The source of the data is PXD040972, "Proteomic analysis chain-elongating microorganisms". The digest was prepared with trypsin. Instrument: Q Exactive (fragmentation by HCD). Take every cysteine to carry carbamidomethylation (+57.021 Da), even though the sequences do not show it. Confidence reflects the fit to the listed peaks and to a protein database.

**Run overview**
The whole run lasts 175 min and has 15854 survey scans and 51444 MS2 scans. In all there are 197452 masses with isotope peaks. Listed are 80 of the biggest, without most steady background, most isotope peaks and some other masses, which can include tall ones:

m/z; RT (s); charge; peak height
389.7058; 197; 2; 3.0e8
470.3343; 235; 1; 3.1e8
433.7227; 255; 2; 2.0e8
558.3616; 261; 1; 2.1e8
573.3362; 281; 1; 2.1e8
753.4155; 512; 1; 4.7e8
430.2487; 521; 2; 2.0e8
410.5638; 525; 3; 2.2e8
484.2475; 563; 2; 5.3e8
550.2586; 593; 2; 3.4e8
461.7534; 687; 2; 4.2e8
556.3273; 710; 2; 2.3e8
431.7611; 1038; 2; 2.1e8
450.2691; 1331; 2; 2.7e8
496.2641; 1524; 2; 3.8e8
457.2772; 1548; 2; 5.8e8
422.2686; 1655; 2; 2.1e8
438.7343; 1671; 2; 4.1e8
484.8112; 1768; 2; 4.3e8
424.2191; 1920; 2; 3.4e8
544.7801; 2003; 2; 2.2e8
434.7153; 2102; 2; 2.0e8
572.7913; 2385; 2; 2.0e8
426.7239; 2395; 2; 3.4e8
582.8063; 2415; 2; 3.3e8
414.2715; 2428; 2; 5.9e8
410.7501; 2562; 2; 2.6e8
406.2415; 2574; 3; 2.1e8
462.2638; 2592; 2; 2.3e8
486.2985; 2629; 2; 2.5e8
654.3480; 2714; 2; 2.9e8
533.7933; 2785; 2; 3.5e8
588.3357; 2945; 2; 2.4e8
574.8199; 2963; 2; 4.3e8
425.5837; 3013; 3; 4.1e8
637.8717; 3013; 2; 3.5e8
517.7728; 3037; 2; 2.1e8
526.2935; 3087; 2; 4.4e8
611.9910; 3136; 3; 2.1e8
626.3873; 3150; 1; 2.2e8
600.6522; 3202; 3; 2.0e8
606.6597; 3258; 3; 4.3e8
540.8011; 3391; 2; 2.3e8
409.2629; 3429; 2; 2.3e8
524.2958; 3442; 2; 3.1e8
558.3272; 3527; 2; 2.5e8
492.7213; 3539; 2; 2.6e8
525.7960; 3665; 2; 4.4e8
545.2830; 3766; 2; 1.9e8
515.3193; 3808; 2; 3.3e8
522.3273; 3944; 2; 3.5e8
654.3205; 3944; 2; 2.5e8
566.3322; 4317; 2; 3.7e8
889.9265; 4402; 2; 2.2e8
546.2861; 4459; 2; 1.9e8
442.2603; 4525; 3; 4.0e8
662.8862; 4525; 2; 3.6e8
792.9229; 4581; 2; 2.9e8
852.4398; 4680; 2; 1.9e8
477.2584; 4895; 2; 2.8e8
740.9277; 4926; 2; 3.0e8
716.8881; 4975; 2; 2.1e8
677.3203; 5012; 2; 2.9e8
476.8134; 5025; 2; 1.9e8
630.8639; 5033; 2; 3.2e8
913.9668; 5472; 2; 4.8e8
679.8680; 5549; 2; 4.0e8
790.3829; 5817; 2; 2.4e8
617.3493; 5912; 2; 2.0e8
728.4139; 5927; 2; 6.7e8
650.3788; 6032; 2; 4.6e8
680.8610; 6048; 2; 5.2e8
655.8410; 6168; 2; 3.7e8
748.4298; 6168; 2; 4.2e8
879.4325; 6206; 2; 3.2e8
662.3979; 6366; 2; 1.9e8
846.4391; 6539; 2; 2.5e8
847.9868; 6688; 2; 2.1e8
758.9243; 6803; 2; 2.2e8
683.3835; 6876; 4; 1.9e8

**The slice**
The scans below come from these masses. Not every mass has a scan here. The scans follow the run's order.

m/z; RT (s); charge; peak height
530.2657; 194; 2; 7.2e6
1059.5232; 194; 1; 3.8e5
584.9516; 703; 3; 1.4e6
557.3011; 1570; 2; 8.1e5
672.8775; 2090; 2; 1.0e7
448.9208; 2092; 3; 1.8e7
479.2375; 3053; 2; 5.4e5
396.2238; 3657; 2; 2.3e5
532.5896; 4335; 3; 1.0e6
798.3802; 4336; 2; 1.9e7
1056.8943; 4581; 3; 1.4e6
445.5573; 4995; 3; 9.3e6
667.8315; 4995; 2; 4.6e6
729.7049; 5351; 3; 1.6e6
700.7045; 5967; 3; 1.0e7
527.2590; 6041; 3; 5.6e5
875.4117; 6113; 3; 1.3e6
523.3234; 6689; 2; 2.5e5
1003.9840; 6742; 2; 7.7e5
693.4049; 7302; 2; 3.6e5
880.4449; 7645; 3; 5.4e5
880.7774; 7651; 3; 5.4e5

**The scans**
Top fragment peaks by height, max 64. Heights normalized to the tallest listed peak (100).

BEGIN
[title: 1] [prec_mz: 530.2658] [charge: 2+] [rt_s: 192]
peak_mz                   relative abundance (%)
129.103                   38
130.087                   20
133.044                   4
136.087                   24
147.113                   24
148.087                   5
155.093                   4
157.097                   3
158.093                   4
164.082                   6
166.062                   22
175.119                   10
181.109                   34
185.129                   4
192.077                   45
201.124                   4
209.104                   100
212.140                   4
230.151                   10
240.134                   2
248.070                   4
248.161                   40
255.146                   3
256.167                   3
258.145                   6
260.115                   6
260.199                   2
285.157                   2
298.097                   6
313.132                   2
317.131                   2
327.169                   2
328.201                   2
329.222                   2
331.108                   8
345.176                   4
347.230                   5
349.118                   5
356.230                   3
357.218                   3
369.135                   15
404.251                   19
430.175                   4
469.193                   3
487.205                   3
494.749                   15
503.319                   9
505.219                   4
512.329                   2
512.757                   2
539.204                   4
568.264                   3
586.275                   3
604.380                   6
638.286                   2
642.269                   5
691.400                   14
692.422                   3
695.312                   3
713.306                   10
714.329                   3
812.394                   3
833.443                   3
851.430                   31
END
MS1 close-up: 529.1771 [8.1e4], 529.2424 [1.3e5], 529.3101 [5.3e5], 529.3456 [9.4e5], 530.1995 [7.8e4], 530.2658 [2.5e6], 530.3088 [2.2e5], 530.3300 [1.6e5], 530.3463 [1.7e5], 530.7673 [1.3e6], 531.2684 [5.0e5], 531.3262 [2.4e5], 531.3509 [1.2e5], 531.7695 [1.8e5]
Best candidate: AHCSTVGVTK
Probability correct: 99%
Ions assigned: 209.104 (b2) | 248.161 (y2) | 129.103 (y1-H2O) | 181.109 (a2) | 851.430 (y8) | 147.113 (y1) | 130.087 (y1-NH3) | 404.251 (y4) | 494.749 (y9++) | 369.135 (b3) | 691.400 (y7) | 230.151 (y2-H2O) | 713.306 (b7) | 503.319 (y5) | 331.108 (internal-CST-H2O) | 298.097 (internal-HC) | 258.145 (internal-TVG) | 349.118 (internal-CST) | 347.230 (y3) | 201.124 (internal-TV) | 248.070 (internal-CS) | 539.204 (b5-H2O) | 133.044 (imm C(cam)) | 345.176 (internal-STVG) | 256.167 (internal-VGV) | 157.097 (internal-VG) | 240.134 (internal-TVG-H2O) | 329.222 (y3-H2O)

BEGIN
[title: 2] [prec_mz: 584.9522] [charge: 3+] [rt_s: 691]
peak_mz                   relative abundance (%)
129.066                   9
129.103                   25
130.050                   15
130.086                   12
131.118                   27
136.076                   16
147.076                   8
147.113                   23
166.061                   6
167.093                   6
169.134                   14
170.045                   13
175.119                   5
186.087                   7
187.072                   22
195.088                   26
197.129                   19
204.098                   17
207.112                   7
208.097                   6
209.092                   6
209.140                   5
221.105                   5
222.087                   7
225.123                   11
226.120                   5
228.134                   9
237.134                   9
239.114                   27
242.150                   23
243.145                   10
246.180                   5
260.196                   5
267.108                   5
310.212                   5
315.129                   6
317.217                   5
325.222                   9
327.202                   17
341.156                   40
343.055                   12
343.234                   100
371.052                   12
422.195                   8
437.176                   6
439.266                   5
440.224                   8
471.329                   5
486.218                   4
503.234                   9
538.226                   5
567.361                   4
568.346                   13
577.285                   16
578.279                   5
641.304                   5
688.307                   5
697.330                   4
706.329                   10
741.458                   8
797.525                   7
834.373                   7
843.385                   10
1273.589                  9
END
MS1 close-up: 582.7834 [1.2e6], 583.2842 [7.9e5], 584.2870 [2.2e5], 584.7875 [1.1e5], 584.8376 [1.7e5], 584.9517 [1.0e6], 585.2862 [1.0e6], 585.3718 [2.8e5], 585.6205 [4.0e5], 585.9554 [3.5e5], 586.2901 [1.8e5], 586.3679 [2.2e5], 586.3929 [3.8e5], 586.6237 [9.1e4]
Best candidate: IQTHSETIHEHVHGQ
Probability correct: 99%
Ions assigned: 341.156 (y3) | 242.150 (b2) | 187.072 (y2-NH3) | 204.098 (y2) | 577.285 (y5) | 130.050 (y1-NH3) | 225.123 (b2-NH3) | 843.385 (y7) | 706.329 (y6) | 1273.589 (y11) | 503.234 (internal-HEHV) | 129.066 (y1-H2O) | 440.224 (y4) | 147.076 (y1) | 422.195 (y7++) | 186.087 (y2-H2O)

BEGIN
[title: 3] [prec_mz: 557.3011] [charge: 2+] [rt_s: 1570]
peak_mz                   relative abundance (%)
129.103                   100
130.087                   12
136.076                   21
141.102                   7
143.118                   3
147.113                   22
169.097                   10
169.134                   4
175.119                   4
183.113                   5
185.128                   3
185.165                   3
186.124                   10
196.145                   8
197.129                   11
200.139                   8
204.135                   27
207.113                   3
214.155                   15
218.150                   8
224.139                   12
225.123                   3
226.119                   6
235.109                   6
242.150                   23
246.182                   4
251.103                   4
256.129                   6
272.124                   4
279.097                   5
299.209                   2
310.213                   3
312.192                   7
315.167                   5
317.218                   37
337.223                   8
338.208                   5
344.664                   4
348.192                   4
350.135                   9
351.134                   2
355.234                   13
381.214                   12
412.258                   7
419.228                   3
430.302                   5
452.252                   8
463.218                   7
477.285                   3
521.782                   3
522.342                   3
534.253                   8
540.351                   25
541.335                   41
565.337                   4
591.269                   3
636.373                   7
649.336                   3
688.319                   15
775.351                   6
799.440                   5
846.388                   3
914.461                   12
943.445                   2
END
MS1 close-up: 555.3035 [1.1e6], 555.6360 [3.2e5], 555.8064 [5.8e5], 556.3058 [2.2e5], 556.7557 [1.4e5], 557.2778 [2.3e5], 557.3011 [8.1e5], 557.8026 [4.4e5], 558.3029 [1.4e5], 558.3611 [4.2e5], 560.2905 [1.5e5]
Best candidate: AKDYALAYAK
Probability correct: 99%
Ions assigned: 129.103 (y1-H2O) | 147.113 (y1) | 136.076 (imm Y) | 130.087 (y1-NH3) | 914.461 (y8) | 381.214 (y3) | 350.135 (internal-DYA) | 200.139 (b2) | 218.150 (y2) | 452.252 (y4) | 636.373 (y6) | 463.218 (internal-DYAL) | 315.167 (b3) | 799.440 (y7) | 183.113 (b2-NH3) | 348.192 (internal-YAL) | 565.337 (y5) | 521.782 (y9++) | 419.228 (internal-YALA)

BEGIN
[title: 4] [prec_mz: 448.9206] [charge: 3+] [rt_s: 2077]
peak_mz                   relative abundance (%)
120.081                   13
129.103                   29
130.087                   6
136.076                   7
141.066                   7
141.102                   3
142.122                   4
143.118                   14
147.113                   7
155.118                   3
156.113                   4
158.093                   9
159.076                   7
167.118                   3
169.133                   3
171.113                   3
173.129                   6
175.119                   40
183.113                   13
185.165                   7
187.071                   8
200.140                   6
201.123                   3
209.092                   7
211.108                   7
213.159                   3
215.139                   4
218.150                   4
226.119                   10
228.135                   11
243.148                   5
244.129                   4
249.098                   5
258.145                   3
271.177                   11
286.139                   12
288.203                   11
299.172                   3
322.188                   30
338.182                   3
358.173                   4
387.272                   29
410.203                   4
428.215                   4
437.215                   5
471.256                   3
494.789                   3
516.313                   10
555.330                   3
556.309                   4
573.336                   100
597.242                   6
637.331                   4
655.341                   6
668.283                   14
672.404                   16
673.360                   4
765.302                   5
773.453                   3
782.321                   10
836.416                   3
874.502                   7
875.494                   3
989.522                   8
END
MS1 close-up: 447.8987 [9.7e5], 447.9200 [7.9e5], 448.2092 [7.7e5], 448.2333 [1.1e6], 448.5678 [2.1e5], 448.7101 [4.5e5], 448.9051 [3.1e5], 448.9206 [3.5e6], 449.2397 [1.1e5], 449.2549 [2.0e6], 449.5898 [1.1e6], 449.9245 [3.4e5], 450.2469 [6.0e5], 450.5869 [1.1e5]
Best candidate: INKDTTVGEVIR
Probability correct: 99%
Ions assigned: 573.336 (y5) | 175.119 (y1) | 387.272 (y3) | 672.404 (y6) | 183.113 (internal-TV-H2O) | 286.139 (internal-VGE) | 228.135 (b2) | 288.203 (y2) | 271.177 (y2-NH3) | 516.313 (y4) | 158.093 (y1-NH3) | 187.071 (internal-GE) | 989.522 (y9) | 185.165 (internal-VI-CO) | 159.076 (internal-GE-CO) | 211.108 (b2-NH3) | 874.502 (y8) | 200.140 (a2) | 173.129 (internal-TV-CO) | 655.341 (b6-H2O) | 358.173 (internal-NKD) | 244.129 (internal-KD) | 556.309 (y5-NH3) | 555.330 (y5-H2O) | 773.453 (y7) | 471.256 (b4) | 213.159 (internal-VI) | 201.123 (internal-TV) | 258.145 (internal-TVG)

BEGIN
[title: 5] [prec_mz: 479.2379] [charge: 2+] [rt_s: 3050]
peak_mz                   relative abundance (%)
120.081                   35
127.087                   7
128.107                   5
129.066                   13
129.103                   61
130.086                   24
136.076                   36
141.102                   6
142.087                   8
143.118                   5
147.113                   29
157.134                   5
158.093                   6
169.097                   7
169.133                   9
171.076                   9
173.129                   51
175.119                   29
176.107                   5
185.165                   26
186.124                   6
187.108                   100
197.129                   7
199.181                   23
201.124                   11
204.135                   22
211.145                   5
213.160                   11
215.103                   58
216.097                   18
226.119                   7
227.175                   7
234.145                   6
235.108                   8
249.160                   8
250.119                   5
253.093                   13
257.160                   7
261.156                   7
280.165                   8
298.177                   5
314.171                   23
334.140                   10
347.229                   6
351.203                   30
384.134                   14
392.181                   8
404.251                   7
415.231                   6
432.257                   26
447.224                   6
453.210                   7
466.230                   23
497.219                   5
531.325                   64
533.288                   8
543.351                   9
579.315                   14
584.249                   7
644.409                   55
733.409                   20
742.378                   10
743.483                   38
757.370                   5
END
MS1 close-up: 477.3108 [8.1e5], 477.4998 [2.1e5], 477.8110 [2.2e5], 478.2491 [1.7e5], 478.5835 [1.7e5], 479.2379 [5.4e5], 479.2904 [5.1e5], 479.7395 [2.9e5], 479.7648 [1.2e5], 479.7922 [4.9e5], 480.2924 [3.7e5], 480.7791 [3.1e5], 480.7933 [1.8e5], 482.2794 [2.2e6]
Best candidate: TNYIDFGK
Probability correct: 99%
Ions assigned: 187.108 (y2-NH3) | 129.103 (y1-H2O) | 136.076 (imm Y) | 120.081 (imm F) | 351.203 (y3) | 147.113 (y1) | 130.086 (y1-NH3) | 466.230 (y4) | 204.135 (y2) | 216.097 (b2) | 579.315 (y5) | 742.378 (y6) | 392.181 (internal-YID) | 186.124 (y2-H2O)

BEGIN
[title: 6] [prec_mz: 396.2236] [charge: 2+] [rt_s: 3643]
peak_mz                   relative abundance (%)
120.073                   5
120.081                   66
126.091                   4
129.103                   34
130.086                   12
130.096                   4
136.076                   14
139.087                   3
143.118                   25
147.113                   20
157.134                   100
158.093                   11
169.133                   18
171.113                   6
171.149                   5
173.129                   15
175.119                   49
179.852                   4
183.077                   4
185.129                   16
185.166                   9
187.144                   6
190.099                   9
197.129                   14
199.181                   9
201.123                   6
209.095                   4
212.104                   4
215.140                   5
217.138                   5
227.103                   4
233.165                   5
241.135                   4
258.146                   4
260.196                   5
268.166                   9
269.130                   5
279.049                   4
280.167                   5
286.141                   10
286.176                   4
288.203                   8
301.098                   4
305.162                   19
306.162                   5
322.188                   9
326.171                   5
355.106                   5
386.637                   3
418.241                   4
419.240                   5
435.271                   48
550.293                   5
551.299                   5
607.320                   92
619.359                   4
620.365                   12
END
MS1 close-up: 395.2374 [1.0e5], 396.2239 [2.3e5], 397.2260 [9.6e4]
Best candidate: AIGDIFR
Probability correct: 85%
Lower-ranked matches: other [15%]
Ions assigned: 157.134 (a2) | 607.320 (y5) | 120.081 (imm F) | 175.119 (y1) | 435.271 (y3) | 143.118 (internal-IG-CO) | 305.162 (y2-NH3) | 185.129 (b2) | 158.093 (y1-NH3) | 286.141 (internal-IGD) | 322.188 (y2) | 171.113 (internal-IG) | 550.293 (y4) | 418.241 (y3-NH3)

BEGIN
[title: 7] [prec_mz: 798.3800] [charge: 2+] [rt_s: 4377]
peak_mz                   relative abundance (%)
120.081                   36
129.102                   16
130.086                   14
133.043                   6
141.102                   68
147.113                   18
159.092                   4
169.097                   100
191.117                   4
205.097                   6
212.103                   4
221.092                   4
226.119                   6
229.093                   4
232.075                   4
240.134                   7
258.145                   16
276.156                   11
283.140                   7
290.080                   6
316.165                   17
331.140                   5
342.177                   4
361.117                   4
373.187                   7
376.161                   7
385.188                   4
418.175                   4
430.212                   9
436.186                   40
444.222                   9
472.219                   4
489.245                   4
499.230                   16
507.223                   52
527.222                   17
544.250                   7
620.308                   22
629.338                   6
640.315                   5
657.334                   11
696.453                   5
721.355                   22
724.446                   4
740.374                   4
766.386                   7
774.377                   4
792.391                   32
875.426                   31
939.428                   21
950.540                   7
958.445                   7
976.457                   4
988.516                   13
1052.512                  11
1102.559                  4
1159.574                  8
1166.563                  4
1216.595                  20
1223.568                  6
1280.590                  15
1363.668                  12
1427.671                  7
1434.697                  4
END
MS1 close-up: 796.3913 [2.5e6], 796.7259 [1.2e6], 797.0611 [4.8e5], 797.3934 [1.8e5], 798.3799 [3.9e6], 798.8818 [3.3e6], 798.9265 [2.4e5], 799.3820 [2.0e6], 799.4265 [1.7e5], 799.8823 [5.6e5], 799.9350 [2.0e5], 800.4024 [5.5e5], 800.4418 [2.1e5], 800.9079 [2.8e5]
Best candidate: PAFGGNLM[+15.9949]ATIACEK
Probability correct: 99%
Ions assigned: 169.097 (b2) | 141.102 (a2) | 507.223 (y4) | 436.186 (y3) | 120.081 (imm F) | 792.391 (y7) | 875.426 (y8-CH4SO) | 721.355 (y6) | 620.308 (y5) | 939.428 (y8) | 1216.595 (y12-CH4SO) | 147.113 (y1) | 316.165 (b3) | 527.222 (b6-NH3) | 258.145 (y2-H2O) | 129.102 (y1-H2O) | 1280.590 (y12) | 130.086 (y1-NH3) | 988.516 (y9-CH4SO) | 1363.668 (y13-CH4SO) | 276.156 (y2) | 657.334 (b7) | 1052.512 (y9) | 430.212 (b5) | 1159.574 (y11-CH4SO) | 376.161 (internal-FGGN) | 544.250 (b6) | 373.187 (b4) | 1427.671 (y13) | 766.386 (parent-CH4SO++) | 958.445 (b10-H2O) | 629.338 (a7) | 133.043 (imm C(cam)) | 290.080 (internal-CE) | 205.097 (internal-FG) | 1223.568 (y11) | 640.315 (b7-NH3) | 418.175 (y3-H2O) | 976.457 (b10) | 1102.559 (y10-CH4SO) | 361.117 (internal-ACE) | 1166.563 (y10) | 774.377 (y7-H2O) | 342.177 (internal-GGNL) | 1434.697 (y14-CH4SO) | 740.374 (b8-CH4SO) | 232.075 (internal-AC) | 229.093 (internal-GGN)

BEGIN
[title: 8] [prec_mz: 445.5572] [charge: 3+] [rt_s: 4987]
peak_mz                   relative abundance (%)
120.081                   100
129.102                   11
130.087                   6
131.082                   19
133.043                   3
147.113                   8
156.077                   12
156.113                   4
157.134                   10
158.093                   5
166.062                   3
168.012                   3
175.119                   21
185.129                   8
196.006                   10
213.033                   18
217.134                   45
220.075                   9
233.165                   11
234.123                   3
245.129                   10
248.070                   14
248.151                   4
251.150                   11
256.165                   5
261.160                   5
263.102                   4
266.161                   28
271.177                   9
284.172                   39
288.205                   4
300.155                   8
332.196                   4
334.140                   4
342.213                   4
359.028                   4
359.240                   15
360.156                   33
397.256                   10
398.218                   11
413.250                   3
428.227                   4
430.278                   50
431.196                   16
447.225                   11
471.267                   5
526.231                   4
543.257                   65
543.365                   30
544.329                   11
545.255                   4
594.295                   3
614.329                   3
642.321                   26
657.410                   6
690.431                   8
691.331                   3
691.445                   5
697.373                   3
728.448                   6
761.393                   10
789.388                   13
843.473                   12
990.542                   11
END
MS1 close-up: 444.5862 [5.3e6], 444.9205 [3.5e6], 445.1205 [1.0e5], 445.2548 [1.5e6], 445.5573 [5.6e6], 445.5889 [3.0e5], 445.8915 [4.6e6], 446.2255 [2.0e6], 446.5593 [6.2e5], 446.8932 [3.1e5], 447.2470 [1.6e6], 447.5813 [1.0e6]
Best candidate: SCPFDAIFIHK
Probability correct: 99%
Ions assigned: 120.081 (imm F) | 284.172 (y2) | 360.156 (internal-PFD) | 266.161 (y2-H2O) | 431.196 (internal-PFDA) | 248.070 (b2) | 843.473 (y7) | 398.218 (internal-FIH) | 990.542 (y8) | 447.225 (internal-FDAI) | 129.102 (y1-H2O) | 544.329 (y4) | 397.256 (y3) | 220.075 (a2) | 300.155 (internal-DAI) | 147.113 (y1) | 728.448 (y6) | 657.410 (y5) | 130.087 (y1-NH3) | 334.140 (internal-FDA) | 332.196 (internal-AIF) | 133.043 (imm C(cam))

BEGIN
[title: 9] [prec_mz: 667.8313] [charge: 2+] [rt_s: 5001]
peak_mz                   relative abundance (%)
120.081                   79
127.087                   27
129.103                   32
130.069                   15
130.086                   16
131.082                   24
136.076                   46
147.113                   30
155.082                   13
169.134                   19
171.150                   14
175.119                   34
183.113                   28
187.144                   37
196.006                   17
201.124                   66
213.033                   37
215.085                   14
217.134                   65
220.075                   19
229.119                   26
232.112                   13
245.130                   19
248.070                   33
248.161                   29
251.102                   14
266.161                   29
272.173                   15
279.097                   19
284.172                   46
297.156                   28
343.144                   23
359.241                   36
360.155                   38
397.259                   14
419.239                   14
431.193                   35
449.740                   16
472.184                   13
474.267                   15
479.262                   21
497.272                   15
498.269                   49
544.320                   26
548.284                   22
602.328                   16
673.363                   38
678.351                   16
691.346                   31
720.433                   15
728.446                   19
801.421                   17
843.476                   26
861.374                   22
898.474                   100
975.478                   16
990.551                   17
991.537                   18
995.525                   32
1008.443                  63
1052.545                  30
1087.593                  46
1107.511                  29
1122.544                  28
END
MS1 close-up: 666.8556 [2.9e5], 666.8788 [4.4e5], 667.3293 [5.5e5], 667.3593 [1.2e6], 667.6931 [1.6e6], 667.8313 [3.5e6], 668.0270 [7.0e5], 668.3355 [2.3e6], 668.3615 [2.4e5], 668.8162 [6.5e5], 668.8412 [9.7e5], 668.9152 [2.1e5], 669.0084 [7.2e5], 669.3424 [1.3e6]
Same neutral mass as scan 8, at another charge and at about the same time. Recurring here: that scan's b2, y1, y2, y3, y4, y6, y7 and y8.
Best candidate: SCPFDAIFIHK
Probability correct: 99%
Ions assigned: 120.081 (imm F) | 284.172 (y2) | 1087.593 (y9) | 360.155 (internal-PFD) | 431.193 (internal-PFDA) | 248.070 (b2) | 129.103 (y1-H2O) | 691.346 (internal-PFDAIF) | 147.113 (y1) | 266.161 (y2-H2O) | 843.476 (y7) | 544.320 (y4) | 220.075 (a2) | 728.446 (y6) | 990.551 (y8) | 130.086 (y1-NH3) | 397.259 (y3)

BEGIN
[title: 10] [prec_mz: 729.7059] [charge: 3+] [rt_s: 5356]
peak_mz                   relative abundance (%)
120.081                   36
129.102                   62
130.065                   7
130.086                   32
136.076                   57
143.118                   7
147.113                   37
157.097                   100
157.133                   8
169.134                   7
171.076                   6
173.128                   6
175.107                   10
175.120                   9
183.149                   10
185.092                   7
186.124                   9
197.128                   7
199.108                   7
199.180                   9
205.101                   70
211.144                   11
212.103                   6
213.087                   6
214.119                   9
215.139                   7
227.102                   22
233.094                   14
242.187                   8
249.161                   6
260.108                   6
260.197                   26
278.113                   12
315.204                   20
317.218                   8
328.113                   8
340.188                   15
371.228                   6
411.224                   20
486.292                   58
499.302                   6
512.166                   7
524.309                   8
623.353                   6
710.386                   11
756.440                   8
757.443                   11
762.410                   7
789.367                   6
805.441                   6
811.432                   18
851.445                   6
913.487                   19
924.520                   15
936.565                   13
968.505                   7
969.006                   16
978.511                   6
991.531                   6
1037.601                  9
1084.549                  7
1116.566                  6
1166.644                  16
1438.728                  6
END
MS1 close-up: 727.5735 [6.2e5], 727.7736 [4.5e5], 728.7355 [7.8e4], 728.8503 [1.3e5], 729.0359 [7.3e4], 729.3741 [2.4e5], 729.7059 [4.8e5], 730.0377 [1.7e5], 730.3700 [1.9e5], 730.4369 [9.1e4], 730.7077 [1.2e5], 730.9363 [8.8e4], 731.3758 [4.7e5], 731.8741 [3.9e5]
Best candidate: TMQSEDSLKELLTSHPEIK at M+1
Probability correct: 99%
Ions assigned: 205.101 (a2) | 129.102 (y1-H2O) | 486.292 (y4) | 147.113 (y1) | 130.086 (y1-NH3) | 260.197 (y2) | 913.487 (y16++) | 811.432 (y7) | 969.006 (y17-NH3++) | 1166.644 (y10) | 924.520 (y8) | 340.188 (internal-PEI) | 233.094 (b2) | 710.386 (y6) | 1037.601 (y9) | 242.187 (y2-H2O) | 968.505 (y17-H2O++) | 371.228 (y3-H2O) | 805.441 (y14++) | 623.353 (y5)

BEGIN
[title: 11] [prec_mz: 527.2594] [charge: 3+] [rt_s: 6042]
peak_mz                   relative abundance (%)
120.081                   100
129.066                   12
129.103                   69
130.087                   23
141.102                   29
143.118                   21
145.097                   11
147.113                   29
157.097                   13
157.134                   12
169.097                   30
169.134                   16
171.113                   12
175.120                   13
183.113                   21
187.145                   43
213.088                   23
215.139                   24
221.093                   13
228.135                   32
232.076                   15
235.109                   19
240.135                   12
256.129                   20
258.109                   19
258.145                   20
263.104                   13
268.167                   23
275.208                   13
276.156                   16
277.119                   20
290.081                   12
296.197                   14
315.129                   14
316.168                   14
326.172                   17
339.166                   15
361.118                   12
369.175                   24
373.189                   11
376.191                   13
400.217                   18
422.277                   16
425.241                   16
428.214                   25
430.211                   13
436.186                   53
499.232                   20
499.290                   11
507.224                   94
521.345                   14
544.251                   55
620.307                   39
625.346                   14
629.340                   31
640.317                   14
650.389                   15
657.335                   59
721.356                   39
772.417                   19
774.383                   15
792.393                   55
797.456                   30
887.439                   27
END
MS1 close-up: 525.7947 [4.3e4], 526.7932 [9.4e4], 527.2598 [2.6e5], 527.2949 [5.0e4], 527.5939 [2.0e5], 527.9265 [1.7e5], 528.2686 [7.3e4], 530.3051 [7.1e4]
Relative to scan 7, the neutral mass is about 15.99 Da lighter. Shared peaks include that scan's b7, y1, y2, y3, y4, y5, y6 and y7.
Best candidate: PAFGGNLMATIACEK
Probability correct: 99%
Ions assigned: 120.081 (imm F) | 507.224 (y4) | 129.103 (y1-H2O) | 657.335 (b7) | 544.251 (b6) | 792.393 (y7) | 436.186 (y3) | 187.145 (internal-TI-CO) | 620.307 (y5) | 721.356 (y6) | 228.135 (internal-NL) | 629.340 (a7) | 169.097 (b2) | 141.102 (a2) | 147.113 (y1) | 215.139 (internal-TI) | 130.087 (y1-NH3) | 258.145 (y2-H2O) | 276.156 (y2) | 774.383 (y7-H2O) | 232.076 (internal-AC) | 316.168 (b3) | 430.211 (b5) | 361.118 (internal-ACE) | 290.081 (internal-CE) | 373.189 (b4)

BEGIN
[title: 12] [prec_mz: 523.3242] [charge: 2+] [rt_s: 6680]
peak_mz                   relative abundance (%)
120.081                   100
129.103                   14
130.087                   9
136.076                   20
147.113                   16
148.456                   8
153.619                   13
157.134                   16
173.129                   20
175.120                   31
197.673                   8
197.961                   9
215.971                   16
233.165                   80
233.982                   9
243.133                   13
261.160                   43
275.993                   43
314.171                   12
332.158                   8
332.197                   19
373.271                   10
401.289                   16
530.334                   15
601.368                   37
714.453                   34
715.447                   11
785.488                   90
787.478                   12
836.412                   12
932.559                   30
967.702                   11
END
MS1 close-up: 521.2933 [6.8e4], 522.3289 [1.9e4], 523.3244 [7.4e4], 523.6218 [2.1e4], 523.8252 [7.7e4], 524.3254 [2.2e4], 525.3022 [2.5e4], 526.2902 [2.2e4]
Best candidate: IFALAELLR
Probability correct: 99%
Ions assigned: 120.081 (imm F) | 785.488 (y7) | 233.165 (a2) | 261.160 (b2) | 601.368 (y5) | 714.453 (y6) | 175.120 (y1) | 932.559 (y8) | 332.197 (b3) | 401.289 (y3) | 530.334 (y4) | 243.133 (internal-EL) | 314.171 (internal-LAE)

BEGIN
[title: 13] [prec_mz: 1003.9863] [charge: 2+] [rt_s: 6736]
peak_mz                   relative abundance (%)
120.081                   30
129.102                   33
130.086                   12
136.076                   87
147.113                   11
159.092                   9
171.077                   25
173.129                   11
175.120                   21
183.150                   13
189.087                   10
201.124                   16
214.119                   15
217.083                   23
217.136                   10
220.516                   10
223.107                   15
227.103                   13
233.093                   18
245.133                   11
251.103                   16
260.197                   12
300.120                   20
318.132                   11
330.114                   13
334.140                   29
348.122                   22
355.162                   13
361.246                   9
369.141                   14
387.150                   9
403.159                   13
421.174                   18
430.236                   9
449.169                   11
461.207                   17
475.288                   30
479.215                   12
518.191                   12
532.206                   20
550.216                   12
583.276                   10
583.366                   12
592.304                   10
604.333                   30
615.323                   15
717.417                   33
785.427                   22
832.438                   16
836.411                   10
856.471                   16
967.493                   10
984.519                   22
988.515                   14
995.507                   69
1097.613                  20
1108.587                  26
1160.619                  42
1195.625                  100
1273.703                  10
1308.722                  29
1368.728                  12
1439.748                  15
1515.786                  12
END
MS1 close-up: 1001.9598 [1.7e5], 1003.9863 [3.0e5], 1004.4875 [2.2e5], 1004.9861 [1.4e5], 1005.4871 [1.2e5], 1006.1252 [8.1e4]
Best candidate: YSTSEMISIYDIENTIK
Probability correct: 99%
Ions assigned: 1195.625 (y10) | 136.076 (imm Y) | 995.507 (y8) | 717.417 (y6) | 129.102 (y1-H2O) | 604.333 (y5) | 475.288 (y4) | 334.140 (b3-H2O) | 1108.587 (y9) | 171.077 (internal-ST-H2O) | 217.083 (internal-SE) | 348.122 (internal-SEM) | 300.120 (internal-TSE-H2O) | 421.174 (b4-H2O) | 233.093 (b2-H2O) | 461.207 (internal-SEMI) | 251.103 (b2) | 832.438 (y7) | 201.124 (internal-IS) | 1439.748 (y12) | 223.107 (a2) | 330.114 (internal-SEM-H2O) | 550.216 (b5-H2O) | 130.086 (y1-NH3) | 260.197 (y2) | 479.215 (internal-SIYD) | 147.113 (y1) | 245.133 (internal-MI) | 318.132 (internal-TSE) | 173.129 (internal-IS-CO) | 449.169 (internal-TSEM) | 189.087 (internal-ST) | 217.136 (internal-MI-CO) | 361.246 (y3)

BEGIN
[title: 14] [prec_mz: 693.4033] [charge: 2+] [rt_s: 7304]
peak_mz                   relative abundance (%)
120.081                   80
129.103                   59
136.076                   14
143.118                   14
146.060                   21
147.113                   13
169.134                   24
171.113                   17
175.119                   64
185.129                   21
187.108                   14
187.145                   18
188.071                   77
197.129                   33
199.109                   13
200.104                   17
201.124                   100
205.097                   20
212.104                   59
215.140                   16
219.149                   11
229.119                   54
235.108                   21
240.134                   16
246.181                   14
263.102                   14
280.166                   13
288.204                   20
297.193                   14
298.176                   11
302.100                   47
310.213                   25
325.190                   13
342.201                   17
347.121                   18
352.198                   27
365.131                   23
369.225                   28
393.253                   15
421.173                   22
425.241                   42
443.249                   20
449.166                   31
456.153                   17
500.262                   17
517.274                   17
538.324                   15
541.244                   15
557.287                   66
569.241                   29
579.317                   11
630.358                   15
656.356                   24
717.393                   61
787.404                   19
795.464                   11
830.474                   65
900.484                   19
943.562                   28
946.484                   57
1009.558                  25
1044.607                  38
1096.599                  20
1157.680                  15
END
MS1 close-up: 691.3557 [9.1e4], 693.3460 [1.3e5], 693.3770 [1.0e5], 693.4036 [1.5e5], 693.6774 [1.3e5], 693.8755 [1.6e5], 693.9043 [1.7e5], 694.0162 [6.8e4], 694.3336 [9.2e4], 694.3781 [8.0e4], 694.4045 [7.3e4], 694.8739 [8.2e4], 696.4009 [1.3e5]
Best candidate: DILTLISIVQDR
Probability correct: 99%
Ions assigned: 201.124 (a2) | 830.474 (y7) | 175.119 (y1) | 717.393 (y6) | 229.119 (b2) | 425.241 (b4-H2O) | 1044.607 (y9) | 943.562 (y8) | 443.249 (b4) | 517.274 (y4) | 342.201 (b3) | 538.324 (b5-H2O) | 630.358 (y5)

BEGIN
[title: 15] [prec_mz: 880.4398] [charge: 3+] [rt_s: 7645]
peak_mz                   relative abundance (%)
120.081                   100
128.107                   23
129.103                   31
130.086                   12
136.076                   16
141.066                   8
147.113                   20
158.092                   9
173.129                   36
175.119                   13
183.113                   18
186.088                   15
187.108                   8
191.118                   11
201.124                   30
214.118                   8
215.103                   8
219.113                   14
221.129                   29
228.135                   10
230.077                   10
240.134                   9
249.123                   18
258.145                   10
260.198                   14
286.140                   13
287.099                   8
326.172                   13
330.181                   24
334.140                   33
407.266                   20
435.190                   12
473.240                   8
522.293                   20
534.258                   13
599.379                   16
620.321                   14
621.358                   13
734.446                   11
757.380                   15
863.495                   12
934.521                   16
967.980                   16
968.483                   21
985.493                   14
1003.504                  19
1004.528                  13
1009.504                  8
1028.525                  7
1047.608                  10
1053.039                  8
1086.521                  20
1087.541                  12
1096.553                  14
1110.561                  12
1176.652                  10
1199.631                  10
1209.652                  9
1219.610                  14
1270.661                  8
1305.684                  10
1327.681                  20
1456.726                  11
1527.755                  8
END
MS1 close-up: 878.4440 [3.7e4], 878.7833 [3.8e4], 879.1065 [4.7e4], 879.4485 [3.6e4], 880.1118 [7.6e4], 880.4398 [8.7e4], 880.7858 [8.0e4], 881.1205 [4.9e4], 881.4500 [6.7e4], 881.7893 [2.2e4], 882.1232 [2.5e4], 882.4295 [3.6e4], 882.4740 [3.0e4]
Best candidate: VTFADVAGADEEKEELAEIVDFLK at M+1
Probability correct: 99%
Ions assigned: 120.081 (imm F) | 173.129 (a2) | 334.140 (internal-FAD) | 129.103 (y1-H2O) | 201.124 (b2) | 221.129 (internal-TF-CO) | 330.181 (b3-H2O) | 968.483 (y17++ M+1) | 147.113 (y1) | 522.293 (y4) | 407.266 (y3) | 1003.504 (y18++) | 249.123 (internal-TF) | 183.113 (b2-H2O) | 934.521 (y8) | 967.980 (y17++) | 260.198 (y2) | 219.113 (internal-FA) | 1219.610 (y22++) | 286.140 (internal-ADV) | 621.358 (y5) | 534.258 (b5) | 863.495 (y7) | 435.190 (internal-TFAD) | 1110.561 (y20++) | 130.086 (y1-NH3) | 734.446 (y6) | 191.118 (internal-FA-CO) | 1047.608 (y9) | 258.145 (internal-EK) | 1176.652 (y10) | 228.135 (internal-VAG) | 1305.684 (y11) | 240.134 (internal-EK-H2O) | 215.103 (internal-DV) | 187.108 (internal-DV-CO) | 1053.039 (y19++)

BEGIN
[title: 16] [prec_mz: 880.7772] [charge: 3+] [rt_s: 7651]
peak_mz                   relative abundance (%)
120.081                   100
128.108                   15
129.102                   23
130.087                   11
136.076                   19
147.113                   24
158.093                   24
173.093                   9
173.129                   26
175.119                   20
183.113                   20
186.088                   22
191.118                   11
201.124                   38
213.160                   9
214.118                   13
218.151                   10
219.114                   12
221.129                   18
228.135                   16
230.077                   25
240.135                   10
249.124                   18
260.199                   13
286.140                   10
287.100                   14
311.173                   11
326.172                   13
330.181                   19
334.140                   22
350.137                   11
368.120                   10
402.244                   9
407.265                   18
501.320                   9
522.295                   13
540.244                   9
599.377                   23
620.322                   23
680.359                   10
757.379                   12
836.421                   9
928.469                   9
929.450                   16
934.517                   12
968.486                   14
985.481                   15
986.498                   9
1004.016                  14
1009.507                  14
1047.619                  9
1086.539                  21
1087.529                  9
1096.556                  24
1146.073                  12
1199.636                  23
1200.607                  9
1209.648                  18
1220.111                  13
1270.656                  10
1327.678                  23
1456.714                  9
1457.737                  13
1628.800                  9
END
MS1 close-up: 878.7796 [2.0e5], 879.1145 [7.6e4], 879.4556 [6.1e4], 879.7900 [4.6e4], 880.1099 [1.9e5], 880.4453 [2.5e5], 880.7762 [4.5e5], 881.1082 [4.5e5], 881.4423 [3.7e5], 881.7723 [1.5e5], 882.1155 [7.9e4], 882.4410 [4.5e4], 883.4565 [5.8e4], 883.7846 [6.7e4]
Best candidate: VTFADVAGADEEKEELAEIVDFLK at M+2
Probability correct: 90%
Ions assigned: 120.081 (imm F) | 201.124 (b2) | 173.129 (a2) | 147.113 (y1) | 129.102 (y1-H2O) | 334.140 (internal-FAD) | 183.113 (b2-H2O) | 330.181 (b3-H2O) | 407.265 (y3) | 929.450 (b10-H2O) | 228.135 (internal-VAG) | 260.199 (y2) | 522.295 (y4) | 1146.073 (y21++) | 934.517 (y8) | 130.087 (y1-NH3) | 286.140 (internal-ADV) | 1047.619 (y9)

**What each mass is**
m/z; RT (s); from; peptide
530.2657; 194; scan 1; AHCSTVGVTK
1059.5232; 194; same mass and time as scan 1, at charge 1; AHCSTVGVTK
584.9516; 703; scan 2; IQTHSETIHEHVHGQ
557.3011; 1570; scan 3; AKDYALAYAK
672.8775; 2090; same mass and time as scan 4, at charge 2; INKDTTVGEVIR
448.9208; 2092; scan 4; INKDTTVGEVIR
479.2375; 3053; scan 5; TNYIDFGK
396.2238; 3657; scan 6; AIGDIFR
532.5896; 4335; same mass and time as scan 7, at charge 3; PAFGGNLM[+15.9949]ATIACEK
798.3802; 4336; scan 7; PAFGGNLM[+15.9949]ATIACEK
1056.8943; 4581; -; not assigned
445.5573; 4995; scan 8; SCPFDAIFIHK
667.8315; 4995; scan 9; SCPFDAIFIHK
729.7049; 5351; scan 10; TMQSEDSLKELLTSHPEIK at M+1
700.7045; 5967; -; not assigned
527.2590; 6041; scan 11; PAFGGNLMATIACEK
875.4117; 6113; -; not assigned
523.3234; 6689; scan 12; IFALAELLR
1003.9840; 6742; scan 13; YSTSEMISIYDIENTIK
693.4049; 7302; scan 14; DILTLISIVQDR
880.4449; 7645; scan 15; VTFADVAGADEEKEELAEIVDFLK at M+1
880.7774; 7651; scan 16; VTFADVAGADEEKEELAEIVDFLK at M+2